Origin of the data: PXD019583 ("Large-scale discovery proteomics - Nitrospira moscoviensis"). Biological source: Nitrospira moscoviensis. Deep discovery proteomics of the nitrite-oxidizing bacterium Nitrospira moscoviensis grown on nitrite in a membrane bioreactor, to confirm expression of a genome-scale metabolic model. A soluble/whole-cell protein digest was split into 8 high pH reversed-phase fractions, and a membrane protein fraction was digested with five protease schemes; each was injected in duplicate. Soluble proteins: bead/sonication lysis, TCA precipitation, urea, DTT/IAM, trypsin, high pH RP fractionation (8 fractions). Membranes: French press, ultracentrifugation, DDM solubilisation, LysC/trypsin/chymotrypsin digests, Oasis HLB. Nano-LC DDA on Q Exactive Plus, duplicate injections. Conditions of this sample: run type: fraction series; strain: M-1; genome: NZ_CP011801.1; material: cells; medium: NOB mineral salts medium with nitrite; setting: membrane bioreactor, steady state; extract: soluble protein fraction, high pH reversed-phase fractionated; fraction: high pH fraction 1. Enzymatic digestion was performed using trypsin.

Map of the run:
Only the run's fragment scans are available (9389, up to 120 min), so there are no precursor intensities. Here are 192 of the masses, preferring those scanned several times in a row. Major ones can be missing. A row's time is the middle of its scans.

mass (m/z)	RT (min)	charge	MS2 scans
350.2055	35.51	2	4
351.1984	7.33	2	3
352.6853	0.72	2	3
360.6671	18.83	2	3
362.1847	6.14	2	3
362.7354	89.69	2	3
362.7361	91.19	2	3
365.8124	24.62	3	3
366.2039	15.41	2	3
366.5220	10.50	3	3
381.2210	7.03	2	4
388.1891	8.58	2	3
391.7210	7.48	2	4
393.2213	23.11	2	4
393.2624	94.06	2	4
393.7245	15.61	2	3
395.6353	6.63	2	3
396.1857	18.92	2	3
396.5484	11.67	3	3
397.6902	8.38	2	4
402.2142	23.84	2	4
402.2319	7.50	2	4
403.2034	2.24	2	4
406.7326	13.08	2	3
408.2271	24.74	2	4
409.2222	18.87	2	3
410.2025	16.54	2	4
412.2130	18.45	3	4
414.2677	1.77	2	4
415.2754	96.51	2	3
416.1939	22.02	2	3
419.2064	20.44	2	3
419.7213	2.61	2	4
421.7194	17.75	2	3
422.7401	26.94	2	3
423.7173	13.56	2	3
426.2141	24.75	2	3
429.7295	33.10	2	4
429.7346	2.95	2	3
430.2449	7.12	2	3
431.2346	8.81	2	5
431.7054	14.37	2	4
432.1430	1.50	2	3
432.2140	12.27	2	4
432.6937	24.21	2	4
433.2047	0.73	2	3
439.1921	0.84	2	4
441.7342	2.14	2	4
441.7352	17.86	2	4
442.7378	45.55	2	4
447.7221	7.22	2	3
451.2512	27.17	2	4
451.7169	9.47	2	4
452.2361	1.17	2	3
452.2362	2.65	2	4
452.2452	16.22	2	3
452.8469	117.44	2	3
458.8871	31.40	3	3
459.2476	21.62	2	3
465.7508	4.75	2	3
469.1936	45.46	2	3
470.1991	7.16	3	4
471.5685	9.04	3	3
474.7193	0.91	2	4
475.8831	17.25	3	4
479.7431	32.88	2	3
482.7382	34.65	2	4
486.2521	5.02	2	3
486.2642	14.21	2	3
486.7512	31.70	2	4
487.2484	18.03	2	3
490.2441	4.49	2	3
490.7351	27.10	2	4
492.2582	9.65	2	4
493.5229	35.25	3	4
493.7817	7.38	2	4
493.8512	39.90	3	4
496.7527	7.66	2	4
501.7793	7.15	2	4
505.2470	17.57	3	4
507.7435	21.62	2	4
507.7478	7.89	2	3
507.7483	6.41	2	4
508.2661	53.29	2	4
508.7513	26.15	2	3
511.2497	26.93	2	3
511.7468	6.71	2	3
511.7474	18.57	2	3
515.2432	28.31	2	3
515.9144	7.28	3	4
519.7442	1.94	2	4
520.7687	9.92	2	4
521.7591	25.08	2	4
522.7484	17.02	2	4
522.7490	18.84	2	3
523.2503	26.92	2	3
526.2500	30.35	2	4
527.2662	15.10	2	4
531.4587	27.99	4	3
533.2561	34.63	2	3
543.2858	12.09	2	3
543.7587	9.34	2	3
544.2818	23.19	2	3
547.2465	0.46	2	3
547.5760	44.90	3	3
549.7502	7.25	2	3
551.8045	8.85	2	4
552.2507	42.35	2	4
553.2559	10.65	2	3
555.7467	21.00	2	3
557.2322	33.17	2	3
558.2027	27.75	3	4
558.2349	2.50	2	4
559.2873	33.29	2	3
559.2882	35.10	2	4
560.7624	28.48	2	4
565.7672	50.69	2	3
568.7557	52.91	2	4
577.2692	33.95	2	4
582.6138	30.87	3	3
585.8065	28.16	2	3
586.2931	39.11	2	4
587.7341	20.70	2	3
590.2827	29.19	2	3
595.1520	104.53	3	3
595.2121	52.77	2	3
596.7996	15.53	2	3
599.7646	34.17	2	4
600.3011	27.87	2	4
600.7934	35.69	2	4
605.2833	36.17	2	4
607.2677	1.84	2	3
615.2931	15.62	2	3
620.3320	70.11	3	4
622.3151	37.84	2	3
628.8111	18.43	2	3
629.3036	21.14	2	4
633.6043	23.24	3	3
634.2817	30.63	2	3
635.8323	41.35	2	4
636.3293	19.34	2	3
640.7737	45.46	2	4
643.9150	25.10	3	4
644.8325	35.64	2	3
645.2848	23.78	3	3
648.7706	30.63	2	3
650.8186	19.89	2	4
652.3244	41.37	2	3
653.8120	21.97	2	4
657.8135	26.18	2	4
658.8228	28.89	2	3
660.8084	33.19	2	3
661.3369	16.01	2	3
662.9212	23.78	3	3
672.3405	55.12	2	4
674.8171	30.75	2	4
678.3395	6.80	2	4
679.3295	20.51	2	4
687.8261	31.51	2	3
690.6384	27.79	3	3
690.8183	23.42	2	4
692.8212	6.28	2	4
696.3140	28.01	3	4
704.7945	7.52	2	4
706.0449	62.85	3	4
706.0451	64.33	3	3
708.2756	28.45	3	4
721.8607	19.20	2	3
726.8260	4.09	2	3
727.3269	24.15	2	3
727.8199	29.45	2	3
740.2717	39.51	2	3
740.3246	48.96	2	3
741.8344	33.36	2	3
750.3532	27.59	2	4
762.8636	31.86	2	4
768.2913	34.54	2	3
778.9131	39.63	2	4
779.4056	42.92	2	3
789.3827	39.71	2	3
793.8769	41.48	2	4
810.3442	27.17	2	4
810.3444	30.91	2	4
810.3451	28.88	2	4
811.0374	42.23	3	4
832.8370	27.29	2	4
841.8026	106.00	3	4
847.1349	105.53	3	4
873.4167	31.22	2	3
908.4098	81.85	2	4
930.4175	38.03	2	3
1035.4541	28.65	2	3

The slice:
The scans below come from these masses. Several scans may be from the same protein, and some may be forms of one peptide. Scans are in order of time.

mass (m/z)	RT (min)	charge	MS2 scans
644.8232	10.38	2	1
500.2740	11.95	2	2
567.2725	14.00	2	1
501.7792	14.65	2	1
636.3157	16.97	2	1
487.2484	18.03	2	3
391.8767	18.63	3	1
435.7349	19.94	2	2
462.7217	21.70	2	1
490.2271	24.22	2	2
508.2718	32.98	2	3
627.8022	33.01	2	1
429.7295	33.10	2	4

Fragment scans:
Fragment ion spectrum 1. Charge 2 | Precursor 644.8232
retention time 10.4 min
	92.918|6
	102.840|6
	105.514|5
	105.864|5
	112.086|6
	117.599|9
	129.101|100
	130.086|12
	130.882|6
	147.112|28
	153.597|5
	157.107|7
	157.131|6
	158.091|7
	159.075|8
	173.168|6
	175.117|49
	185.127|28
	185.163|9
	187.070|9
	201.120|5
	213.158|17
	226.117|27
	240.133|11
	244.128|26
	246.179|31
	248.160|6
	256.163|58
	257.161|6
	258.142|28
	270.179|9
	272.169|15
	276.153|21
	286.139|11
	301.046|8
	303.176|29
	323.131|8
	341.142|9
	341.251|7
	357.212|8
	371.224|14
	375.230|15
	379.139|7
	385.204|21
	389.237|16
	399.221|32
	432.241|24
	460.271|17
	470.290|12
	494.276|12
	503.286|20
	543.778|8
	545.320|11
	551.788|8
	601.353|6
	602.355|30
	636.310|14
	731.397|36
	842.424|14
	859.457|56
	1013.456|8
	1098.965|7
Putative peptide: ADDKQEVQTVR (firm)
From: Tetraacyldisaccharide 4'-kinase (lpxK, A0A0K2GG44)
Peak identities:
ion	m/z
y7	859.457
y1	175.117
y6	731.397
y5	602.355
y4	503.286
y3	375.230
y7-NH3	842.424
parent-NH3 2+	636.310
y8 2+	494.276
b2	187.070
y9 2+	551.788
a2	159.075
y1-H2O	157.107
y1-NH3	158.091
y2-NH3	257.161
Imm-R-NH3	112.086

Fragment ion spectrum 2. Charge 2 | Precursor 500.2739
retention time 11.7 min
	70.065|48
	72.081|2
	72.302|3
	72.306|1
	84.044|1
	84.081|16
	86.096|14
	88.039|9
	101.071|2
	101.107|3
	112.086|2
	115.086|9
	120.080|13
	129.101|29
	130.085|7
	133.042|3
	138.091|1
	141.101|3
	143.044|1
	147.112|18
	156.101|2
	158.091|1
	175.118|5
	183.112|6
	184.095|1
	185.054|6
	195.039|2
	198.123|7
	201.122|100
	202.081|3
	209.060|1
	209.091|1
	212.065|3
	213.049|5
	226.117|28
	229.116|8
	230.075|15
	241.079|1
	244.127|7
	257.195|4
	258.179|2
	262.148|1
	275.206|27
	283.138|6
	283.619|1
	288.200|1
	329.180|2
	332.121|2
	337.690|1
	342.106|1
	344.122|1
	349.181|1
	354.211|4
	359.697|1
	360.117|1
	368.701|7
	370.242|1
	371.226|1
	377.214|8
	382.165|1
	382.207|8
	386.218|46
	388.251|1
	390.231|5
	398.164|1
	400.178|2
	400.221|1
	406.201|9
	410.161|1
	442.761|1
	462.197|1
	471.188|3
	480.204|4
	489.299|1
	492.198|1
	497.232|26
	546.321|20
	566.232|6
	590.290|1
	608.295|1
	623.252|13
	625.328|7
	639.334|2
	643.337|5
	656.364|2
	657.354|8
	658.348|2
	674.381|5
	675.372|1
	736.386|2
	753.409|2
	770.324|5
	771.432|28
Putative peptide: DLPQGVDKK (firm)
From: Putative NiFe hydrogenase small subunit (hupS, A0A088NA13)
Peak identities:
ion	m/z
a2	201.122
Imm-P	70.065
y7 2+	386.218
y1-H2O	129.101
y7	771.432
int. PQ	226.117
y2	275.206
int. PQGVD	497.232
y5	546.321
y1	147.112
Imm-K-NH3	84.081
Imm-L/I	86.096
a1	88.039
b2	229.116
y6-NH3	657.354
y7-H2O 2+	377.214
int. PQGV	382.207
y1-NH3	130.085
int. PQGVDK	625.328
int. DK	244.127
int. PQ-CO	198.123
int. PQG	283.138
y6	674.381
y3	390.231
y2-H2O	257.195
Imm-K	101.107
y6-H2O	656.364
int. QGVD	400.178
Imm-Q	101.071
y2-NH3	258.179
Imm-V	72.081
y6-NH3 2+	329.180
y4	489.299
Imm-Q-NH3	84.044
y6 2+	337.690
y8 2+	442.761

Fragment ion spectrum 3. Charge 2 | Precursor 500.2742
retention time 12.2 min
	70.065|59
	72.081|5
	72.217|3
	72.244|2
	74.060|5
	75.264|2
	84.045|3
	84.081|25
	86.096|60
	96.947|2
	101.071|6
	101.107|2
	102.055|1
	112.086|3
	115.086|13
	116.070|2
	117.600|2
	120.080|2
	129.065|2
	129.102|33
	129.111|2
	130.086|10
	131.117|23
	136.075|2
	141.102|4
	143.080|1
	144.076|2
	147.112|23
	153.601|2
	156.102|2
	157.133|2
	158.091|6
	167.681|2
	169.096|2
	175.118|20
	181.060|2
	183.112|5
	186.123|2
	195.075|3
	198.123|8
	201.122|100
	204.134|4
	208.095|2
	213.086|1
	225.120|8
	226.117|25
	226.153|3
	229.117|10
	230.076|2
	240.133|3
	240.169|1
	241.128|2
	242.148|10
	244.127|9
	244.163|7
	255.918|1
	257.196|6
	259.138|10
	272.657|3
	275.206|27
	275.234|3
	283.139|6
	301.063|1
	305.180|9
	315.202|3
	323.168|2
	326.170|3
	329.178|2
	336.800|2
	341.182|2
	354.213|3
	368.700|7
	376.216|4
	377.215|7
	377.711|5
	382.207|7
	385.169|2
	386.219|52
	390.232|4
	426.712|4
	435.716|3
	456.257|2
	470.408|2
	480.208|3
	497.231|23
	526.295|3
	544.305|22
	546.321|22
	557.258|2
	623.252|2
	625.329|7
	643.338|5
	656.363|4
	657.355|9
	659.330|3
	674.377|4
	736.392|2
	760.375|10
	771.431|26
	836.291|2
The same precursor as scan 2 and at about the same time. Shared peaks include that scan's b2, y1, y2, y3, y5, y6, y7 and y7 2+.
Putative peptide: DLPQGVDKK (firm)
From: Putative NiFe hydrogenase small subunit (hupS, A0A088NA13)
Peak identities:
ion	m/z
a2	201.122
Imm-L/I	86.096
Imm-P	70.065
y7 2+	386.219
y1-H2O	129.102
y2	275.206
y7	771.431
Imm-K-NH3	84.081
int. PQ	226.117
int. PQGVD	497.231
y1	147.112
y5	546.321
b2	229.117
y1-NH3	130.086
y6-NH3	657.355
int. DK	244.127
int. PQ-CO	198.123
y7-H2O 2+	377.215
int. PQGV	382.207
int. PQGVDK	625.329
Imm-Q	101.071
y2-H2O	257.196
int. PQG	283.139
Imm-V	72.081
y6	674.377
y3	390.232
y6-H2O	656.363
b3	326.170
Imm-Q-NH3	84.045
y6-NH3 2+	329.178
Imm-K	101.107

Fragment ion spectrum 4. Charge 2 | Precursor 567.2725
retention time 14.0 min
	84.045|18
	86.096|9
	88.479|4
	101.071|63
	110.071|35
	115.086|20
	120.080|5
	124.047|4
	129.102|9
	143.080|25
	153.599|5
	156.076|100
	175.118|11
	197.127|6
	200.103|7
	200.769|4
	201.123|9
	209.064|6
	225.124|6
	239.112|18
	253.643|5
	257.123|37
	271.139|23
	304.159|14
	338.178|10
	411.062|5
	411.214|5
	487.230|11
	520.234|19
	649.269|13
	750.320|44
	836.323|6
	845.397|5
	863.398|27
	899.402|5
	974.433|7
Putative peptide: AAQLTESEER (firm)
From: Histidine kinase (NITMOv2_2557, A0A0K2GDE2)
Peak identities:
ion	m/z
Imm-Q	101.071
y6	750.320
y7	863.398
b2	143.080
b3	271.139
a2	115.086
y4	520.234
Imm-E-H2O	84.045
y2	304.159
y5	649.269
y8-H2O 2+	487.230
y1	175.118
Imm-L/I	86.096
y8-NH3	974.433
y7-H2O	845.397

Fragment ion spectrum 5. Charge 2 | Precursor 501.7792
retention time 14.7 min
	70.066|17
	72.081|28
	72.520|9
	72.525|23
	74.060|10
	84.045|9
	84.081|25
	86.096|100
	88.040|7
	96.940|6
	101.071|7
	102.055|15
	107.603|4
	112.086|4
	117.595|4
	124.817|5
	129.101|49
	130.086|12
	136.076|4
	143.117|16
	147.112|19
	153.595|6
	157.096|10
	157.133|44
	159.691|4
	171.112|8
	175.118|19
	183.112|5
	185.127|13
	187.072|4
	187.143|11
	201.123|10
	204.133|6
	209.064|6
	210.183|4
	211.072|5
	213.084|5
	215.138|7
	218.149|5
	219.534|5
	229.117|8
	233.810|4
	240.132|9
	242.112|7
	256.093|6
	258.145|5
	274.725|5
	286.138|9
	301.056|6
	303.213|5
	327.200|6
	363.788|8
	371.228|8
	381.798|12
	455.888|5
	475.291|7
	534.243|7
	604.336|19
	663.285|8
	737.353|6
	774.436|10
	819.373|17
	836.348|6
Putative peptide: LDGIEATKR (firm)
From: Histidine kinase (NITMOv2_2557, A0A0K2GDE2)
Peak identities:
ion	m/z
Imm-L/I	86.096
Imm-K-NH3	84.081
y1	175.118
y5	604.336
Imm-E	102.055
a2	201.123
y7	774.436
Imm-T	74.060
Imm-E-H2O	84.045
b3	286.138
b2	229.117
y4	475.291
Imm-D	88.040
a3	258.145
y2	303.213
Imm-R-NH3	112.086

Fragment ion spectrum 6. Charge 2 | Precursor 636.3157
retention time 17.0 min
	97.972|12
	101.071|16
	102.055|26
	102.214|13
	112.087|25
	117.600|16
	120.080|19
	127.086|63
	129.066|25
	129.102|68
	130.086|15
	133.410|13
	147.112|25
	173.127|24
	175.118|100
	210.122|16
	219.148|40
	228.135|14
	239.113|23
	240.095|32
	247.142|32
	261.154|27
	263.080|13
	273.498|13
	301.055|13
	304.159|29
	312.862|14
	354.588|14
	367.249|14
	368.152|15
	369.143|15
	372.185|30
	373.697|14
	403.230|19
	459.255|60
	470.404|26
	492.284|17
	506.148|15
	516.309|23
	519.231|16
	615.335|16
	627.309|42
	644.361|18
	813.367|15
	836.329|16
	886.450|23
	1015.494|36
Putative peptide: QQENQQLVER (firm)
From: Histidine kinase (NITMOv2_2557, A0A0K2GDE2)
Peak identities:
ion	m/z
y1	175.118
parent-H2O 2+	627.309
y8	1015.494
b2-NH3	240.095
y2	304.159
Imm-E	102.055
Imm-R-NH3	112.087
y4	516.309
b2-H2O	239.113
y3	403.230
y5	644.361
a1	101.071
b3-H2O	368.152

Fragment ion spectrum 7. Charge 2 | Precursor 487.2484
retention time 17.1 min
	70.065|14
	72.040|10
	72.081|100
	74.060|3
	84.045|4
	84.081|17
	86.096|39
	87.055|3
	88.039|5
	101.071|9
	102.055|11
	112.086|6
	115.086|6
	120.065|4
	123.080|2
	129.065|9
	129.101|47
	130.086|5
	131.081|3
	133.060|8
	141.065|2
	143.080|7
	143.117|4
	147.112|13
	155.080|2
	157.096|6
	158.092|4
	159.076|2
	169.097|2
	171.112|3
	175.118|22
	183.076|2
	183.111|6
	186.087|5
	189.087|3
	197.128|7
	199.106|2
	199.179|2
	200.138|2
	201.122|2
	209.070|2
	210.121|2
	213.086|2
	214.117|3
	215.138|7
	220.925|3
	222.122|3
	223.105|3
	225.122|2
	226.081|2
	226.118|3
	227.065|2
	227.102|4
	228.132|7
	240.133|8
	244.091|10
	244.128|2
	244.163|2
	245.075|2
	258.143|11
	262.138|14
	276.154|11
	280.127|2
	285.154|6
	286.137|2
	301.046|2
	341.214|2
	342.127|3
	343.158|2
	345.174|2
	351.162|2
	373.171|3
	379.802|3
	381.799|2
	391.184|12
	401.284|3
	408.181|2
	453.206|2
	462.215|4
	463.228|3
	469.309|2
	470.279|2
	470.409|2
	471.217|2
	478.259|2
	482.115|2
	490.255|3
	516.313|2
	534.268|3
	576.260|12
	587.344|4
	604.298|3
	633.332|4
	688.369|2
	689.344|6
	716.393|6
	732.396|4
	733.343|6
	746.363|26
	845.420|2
Putative peptide: AGVGLNADEK (firm)
From: Glycine--tRNA ligase beta subunit (glyS, A0A0K2GG37)
Peak identities:
ion	m/z
Imm-V	72.081
y1-H2O	129.101
Imm-L/I	86.096
y7	746.363
Imm-K-NH3	84.081
y1	147.112
y3	391.184
y5	576.260
y2-H2O	258.143
y2	276.154
Imm-E	102.055
b2	129.065
a2	101.071
b3	228.132
b4	285.154
y6	689.344
int. GV	157.096
int. NA	186.087
y1-NH3	130.086
Imm-D	88.039
Imm-E-H2O	84.045
int. NA-CO	158.092
int. GL-CO	143.117
y4	462.215
int. GL	171.112
y3-H2O	373.171
int. GVG	214.117
Imm-N	87.055
int. DE-H2O	227.065
a3	200.138
int. DE	245.075
y8	845.420
b3-H2O	210.121
y6 2+	345.174

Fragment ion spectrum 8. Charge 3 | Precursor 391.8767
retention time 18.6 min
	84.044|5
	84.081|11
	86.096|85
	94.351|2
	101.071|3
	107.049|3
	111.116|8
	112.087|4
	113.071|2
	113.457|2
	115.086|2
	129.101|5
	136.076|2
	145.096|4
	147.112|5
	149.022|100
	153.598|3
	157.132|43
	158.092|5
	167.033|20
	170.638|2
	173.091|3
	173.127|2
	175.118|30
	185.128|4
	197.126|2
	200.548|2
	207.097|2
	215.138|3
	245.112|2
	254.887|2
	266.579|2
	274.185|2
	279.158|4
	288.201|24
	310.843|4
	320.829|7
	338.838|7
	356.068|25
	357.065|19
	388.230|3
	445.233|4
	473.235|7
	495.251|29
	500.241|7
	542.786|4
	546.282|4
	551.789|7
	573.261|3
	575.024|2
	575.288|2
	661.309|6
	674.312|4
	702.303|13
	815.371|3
Putative peptide: ALTARDEEIR (firm)
From: Lipoprotein (NITMOv2_3025, A0A0K2GEQ2)
Peak identities:
ion	m/z
Imm-L/I	86.096
a2	157.132
y1	175.118
y8 2+	495.251
y2	288.201
y9 2+	551.789
y5	661.309
Imm-E-H2O	84.044
y1-NH3	158.092
b2	185.128
y9-H2O 2+	542.786
int. TA-CO	145.096
Imm-R-NH3	112.087
y4	546.282
int. LT	215.138
int. TA	173.091
int. LT-H2O	197.126

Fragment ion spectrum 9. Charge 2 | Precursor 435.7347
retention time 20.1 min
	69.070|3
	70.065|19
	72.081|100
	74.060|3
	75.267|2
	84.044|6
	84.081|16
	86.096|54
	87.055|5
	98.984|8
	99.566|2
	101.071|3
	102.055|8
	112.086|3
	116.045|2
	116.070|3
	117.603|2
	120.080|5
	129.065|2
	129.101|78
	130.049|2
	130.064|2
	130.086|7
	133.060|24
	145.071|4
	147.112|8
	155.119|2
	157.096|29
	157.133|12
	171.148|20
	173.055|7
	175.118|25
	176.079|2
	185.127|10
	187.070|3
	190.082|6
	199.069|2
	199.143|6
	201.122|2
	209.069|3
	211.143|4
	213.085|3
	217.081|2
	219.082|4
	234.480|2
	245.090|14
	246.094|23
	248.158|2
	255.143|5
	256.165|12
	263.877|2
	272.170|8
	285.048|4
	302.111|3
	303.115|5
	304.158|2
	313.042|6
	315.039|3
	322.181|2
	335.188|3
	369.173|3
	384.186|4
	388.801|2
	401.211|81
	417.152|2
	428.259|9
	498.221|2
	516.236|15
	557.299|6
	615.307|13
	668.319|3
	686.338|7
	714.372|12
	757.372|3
Putative peptide: GVVVDPER (firm)
From: Glycine--tRNA ligase beta subunit (glyS, A0A0K2GG37)
Peak identities:
ion	m/z
Imm-V	72.081
y3	401.211
a2	129.101
b2	157.096
y1	175.118
int. VV-CO	171.148
Imm-P	70.065
y4	516.236
y5	615.307
y6	714.372
b3	256.165
Imm-E	102.055
Imm-E-H2O	84.044
int. VV	199.143
y3-NH3	384.186
Imm-R-NH3	112.086
int. DP	213.085
y2	304.158
y4-H2O	498.221

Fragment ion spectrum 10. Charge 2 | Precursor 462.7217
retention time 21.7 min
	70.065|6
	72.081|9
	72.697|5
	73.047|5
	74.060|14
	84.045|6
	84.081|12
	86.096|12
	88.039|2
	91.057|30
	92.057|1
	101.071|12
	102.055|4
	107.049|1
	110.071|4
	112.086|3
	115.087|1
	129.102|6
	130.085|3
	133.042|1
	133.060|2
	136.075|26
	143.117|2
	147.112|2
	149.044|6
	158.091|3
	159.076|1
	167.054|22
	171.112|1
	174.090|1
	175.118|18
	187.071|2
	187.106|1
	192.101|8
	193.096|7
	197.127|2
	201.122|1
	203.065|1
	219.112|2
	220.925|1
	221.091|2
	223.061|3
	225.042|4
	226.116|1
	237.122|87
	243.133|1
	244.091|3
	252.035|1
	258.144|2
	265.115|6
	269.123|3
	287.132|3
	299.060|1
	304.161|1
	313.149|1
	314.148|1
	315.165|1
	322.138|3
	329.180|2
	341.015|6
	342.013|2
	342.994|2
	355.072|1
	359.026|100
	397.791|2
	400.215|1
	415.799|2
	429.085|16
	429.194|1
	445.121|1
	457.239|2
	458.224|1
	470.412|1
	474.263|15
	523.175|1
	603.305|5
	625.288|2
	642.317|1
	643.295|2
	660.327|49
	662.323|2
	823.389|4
Putative peptide: TYGEGLER (firm)
From: Glycine--tRNA ligase beta subunit (glyS, A0A0K2GG37)
Peak identities:
ion	m/z
a2	237.122
y6	660.327
Imm-Y	136.075
y1	175.118
y4	474.263
a1	74.060
Imm-L/I	86.096
int. YG-CO	193.096
Imm-E-H2O	84.045
b2	265.115
y5	603.305
y7	823.389
Imm-E	102.055
int. GEG	244.091
y1-NH3	158.091
Imm-R-NH3	112.086
y2-NH3	287.132
b3	322.138
int. YG	221.091
y4-NH3	457.239
int. GL-CO	143.117
y6-NH3	643.295
int. GE	187.071
int. GL	171.112
int. LE	243.133
y6-H2O	642.317
y2	304.161
int. GE-CO	159.076
int. EGLE	429.194
y3-NH3	400.215

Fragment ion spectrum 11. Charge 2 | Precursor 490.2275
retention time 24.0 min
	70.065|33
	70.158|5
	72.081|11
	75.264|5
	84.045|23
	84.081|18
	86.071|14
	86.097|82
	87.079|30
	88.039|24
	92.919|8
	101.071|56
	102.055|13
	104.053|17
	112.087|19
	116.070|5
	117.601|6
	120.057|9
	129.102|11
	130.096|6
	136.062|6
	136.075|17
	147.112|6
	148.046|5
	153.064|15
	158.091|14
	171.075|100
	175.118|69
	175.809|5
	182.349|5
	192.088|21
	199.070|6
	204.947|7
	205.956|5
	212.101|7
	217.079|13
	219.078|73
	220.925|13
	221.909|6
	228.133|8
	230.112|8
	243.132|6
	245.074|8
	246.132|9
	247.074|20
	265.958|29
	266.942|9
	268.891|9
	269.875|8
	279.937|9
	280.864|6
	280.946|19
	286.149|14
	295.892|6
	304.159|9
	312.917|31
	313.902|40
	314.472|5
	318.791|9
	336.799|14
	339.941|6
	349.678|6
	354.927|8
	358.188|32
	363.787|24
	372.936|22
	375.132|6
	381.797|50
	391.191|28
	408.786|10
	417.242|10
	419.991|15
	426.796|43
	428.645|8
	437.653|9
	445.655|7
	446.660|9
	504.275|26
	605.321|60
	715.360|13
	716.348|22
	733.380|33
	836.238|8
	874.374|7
Putative peptide: DMQTLSER (firm)
From: Lipoprotein (NITMOv2_3025, A0A0K2GEQ2)
Peak identities:
ion	m/z
Imm-L/I	86.097
a2	219.078
y1	175.118
y5	605.321
Imm-Q	101.071
y6	733.380
y6-H2O 2+	358.188
y3	391.191
y4	504.275
a1	88.039
Imm-E-H2O	84.045
y6-NH3	716.348
b2	247.074
Imm-R-NH3	112.087
Imm-M	104.053
y1-NH3	158.091
y2-H2O	286.149
Imm-E	102.055
y2	304.159
b3	375.132

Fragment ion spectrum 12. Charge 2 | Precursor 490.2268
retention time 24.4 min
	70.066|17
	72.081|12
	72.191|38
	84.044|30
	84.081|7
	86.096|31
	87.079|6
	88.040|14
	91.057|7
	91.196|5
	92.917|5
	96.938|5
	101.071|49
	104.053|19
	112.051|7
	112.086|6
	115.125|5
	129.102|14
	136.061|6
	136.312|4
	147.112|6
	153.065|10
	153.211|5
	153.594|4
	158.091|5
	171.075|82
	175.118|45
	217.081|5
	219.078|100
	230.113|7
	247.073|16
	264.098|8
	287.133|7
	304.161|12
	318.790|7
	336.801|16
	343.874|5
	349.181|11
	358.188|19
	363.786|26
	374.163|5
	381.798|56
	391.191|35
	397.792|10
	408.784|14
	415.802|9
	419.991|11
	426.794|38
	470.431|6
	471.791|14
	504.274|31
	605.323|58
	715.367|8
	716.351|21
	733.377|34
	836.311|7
The same precursor as scan 11 and at about the same time. Recurring here: that scan's b2, y1, y2, y3, y4, y5 and y6.
Putative peptide: DMQTLSER (firm)
From: Lipoprotein (NITMOv2_3025, A0A0K2GEQ2)
Peak identities:
ion	m/z
a2	219.078
y5	605.323
Imm-Q	101.071
y1	175.118
y3	391.191
y6	733.377
y4	504.274
Imm-L/I	86.096
Imm-E-H2O	84.044
y6-NH3	716.351
y6-H2O 2+	358.188
Imm-M	104.053
b2	247.073
a1	88.040
y2	304.161
y6-H2O	715.367
int. QT	230.113
y2-NH3	287.133
Imm-R-NH3	112.086
y1-NH3	158.091
int. SE	217.081
y3-NH3	374.163

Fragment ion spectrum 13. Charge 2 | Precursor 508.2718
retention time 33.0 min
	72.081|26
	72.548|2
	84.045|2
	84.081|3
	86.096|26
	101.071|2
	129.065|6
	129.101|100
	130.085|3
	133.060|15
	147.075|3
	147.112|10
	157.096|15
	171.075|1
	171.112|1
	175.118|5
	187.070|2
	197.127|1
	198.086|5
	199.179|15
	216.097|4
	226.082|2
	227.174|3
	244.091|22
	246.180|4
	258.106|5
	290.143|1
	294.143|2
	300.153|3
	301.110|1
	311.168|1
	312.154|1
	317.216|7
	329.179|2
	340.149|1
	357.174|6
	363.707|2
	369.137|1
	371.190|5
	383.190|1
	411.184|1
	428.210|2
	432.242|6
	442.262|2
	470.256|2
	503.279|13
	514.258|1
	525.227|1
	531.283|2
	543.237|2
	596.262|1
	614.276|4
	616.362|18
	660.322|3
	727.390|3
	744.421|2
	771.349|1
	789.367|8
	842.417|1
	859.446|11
Putative peptide: LIEEQLDR (firm)
From: Glycine--tRNA ligase beta subunit (glyS, A0A0K2GG37)
Peak identities:
ion	m/z
Imm-L/I	86.096
a2	199.179
y6	789.367
y1	175.118
y5	660.322
b2	227.174
Imm-E-H2O	84.045
Imm-Q	101.071
y4	531.283
y6-H2O	771.349
y2	290.143
y4-NH3	514.258

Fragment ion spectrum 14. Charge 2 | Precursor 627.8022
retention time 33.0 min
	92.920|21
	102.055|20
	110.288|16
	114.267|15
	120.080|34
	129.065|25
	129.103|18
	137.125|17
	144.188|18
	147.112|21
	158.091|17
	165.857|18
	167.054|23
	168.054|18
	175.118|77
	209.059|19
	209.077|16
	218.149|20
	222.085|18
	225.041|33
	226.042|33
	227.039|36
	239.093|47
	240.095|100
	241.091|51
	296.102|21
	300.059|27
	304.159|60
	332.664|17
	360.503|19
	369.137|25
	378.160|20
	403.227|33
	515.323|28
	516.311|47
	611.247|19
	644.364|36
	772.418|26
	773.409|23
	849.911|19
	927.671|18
Against scan 6, this peptide measures about 17.03 Da lighter. Recurring here: that scan's y1, y2, y3, y4 and y5.
Putative peptide: [Gln->pyro-Glu]-QQENQQLVER (firm)
From: Histidine kinase (NITMOv2_2557, A0A0K2GDE2)
Peak identities:
ion	m/z
b2	240.095
y1	175.118
y2	304.159
y4	516.311
y5	644.364
y3	403.227
y6	772.418
b3	369.137
Imm-E	102.055
b2-H2O	222.085
y1-NH3	158.091

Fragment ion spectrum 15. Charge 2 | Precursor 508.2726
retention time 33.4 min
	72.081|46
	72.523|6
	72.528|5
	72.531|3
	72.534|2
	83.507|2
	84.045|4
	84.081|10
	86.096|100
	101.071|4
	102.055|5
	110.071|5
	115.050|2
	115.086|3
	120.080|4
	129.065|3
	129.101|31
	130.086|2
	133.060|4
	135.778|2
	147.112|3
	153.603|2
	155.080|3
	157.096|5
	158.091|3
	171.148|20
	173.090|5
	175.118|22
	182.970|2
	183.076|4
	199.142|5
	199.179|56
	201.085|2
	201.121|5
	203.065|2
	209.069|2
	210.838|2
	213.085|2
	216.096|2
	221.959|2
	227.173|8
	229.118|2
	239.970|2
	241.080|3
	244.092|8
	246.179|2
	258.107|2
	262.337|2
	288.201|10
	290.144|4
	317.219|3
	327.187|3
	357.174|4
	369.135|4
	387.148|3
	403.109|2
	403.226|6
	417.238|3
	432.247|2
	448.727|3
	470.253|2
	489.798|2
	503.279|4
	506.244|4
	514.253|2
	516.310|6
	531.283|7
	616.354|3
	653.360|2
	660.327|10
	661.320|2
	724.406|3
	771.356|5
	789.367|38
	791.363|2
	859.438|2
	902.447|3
Same precursor as scan 13 and at about the same time. The peaks in common include that scan's b2, y1, y2, y4, y5 and y6.
Putative peptide: LIEEQLDR (firm)
From: Glycine--tRNA ligase beta subunit (glyS, A0A0K2GG37)
Peak identities:
ion	m/z
Imm-L/I	86.096
a2	199.179
y6	789.367
y1	175.118
y5	660.327
b2	227.173
y4	531.283
y3	403.226
Imm-E	102.055
y6-H2O	771.356
int. LD-CO	201.121
Imm-E-H2O	84.045
y2	290.144
int. QLD	357.174
Imm-Q	101.071
int. EEQ-H2O	369.135
y7	902.447
int. EEQ	387.148
y1-NH3	158.091
int. LD	229.118
y4-NH3	514.253
int. EQ	258.107

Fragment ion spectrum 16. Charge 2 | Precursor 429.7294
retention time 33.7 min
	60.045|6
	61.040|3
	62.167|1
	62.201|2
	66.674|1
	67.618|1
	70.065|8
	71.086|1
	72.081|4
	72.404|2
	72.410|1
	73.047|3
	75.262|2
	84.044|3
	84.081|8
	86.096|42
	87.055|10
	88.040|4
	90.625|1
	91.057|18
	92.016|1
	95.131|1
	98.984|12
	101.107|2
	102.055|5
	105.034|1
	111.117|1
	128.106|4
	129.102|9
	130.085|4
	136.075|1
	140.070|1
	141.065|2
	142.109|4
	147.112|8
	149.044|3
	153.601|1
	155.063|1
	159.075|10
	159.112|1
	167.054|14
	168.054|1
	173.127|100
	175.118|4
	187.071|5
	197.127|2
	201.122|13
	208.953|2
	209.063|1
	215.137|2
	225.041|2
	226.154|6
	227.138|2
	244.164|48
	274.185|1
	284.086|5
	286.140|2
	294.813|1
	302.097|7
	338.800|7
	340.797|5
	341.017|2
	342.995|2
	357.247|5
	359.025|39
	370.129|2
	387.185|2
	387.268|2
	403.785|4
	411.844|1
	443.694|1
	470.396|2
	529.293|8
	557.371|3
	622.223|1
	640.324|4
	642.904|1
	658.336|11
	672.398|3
Putative peptide: SLEGDLPK (firm)
From: Glycine--tRNA ligase beta subunit (glyS, A0A0K2GG37)
Peak identities:
ion	m/z
a2	173.127
y2	244.164
Imm-L/I	86.096
b2	201.122
y6	658.336
int. EG-CO	159.075
y1-H2O	129.102
y1	147.112
y5	529.293
Imm-P	70.065
Imm-K-NH3	84.081
int. EGD	302.097
y2-H2O	226.154
a1	60.045
int. EG	187.071
Imm-E	102.055
y3	357.247
int. EGD-H2O	284.086
Imm-D	88.040
y6-H2O	640.324
y1-NH3	130.085
Imm-E-H2O	84.044
b4	387.185
Imm-K	101.107
int. GDL	286.140
y2-NH3	227.138

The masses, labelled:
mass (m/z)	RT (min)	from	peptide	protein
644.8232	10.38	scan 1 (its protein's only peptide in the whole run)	ADDKQEVQTVR	lpxK (rests on one peptide)
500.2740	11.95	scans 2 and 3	DLPQGVDKK	hupS
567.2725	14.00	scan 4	AAQLTESEER	Histidine kinase (A0A0K2GDE2)
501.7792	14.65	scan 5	LDGIEATKR	Histidine kinase (A0A0K2GDE2)
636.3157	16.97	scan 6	QQENQQLVER	Histidine kinase (A0A0K2GDE2)
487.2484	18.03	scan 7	AGVGLNADEK	glyS
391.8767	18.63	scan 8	ALTARDEEIR	Lipoprotein (A0A0K2GEQ2)
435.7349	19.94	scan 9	GVVVDPER	glyS
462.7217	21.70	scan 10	TYGEGLER	glyS
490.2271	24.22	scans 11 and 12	DMQTLSER	Lipoprotein (A0A0K2GEQ2)
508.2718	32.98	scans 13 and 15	LIEEQLDR	glyS
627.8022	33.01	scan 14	[Gln->pyro-Glu]-QQENQQLVER	Histidine kinase (A0A0K2GDE2)
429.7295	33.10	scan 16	SLEGDLPK	glyS

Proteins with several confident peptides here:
- Scans 4, 5, 6 and 14: 3 peptides of Histidine kinase (NITMOv2_2557, A0A0K2GDE2). These scans cover residues 129-138, 438-447 and 908-916 of its 972 residues.
- Scans 7, 9, 10, 13, 15 and 16: 5 peptides of Glycine--tRNA ligase beta subunit (glyS, A0A0K2GG37). These scans cover residues 235-242, 244-251, 255-262, 267-276 and 473-480 of its 736 residues.
- Scans 8, 11 and 12: 2 peptides of Lipoprotein (NITMOv2_3025, A0A0K2GEQ2). These scans cover residues 255-262 and 290-299 of its 317 residues.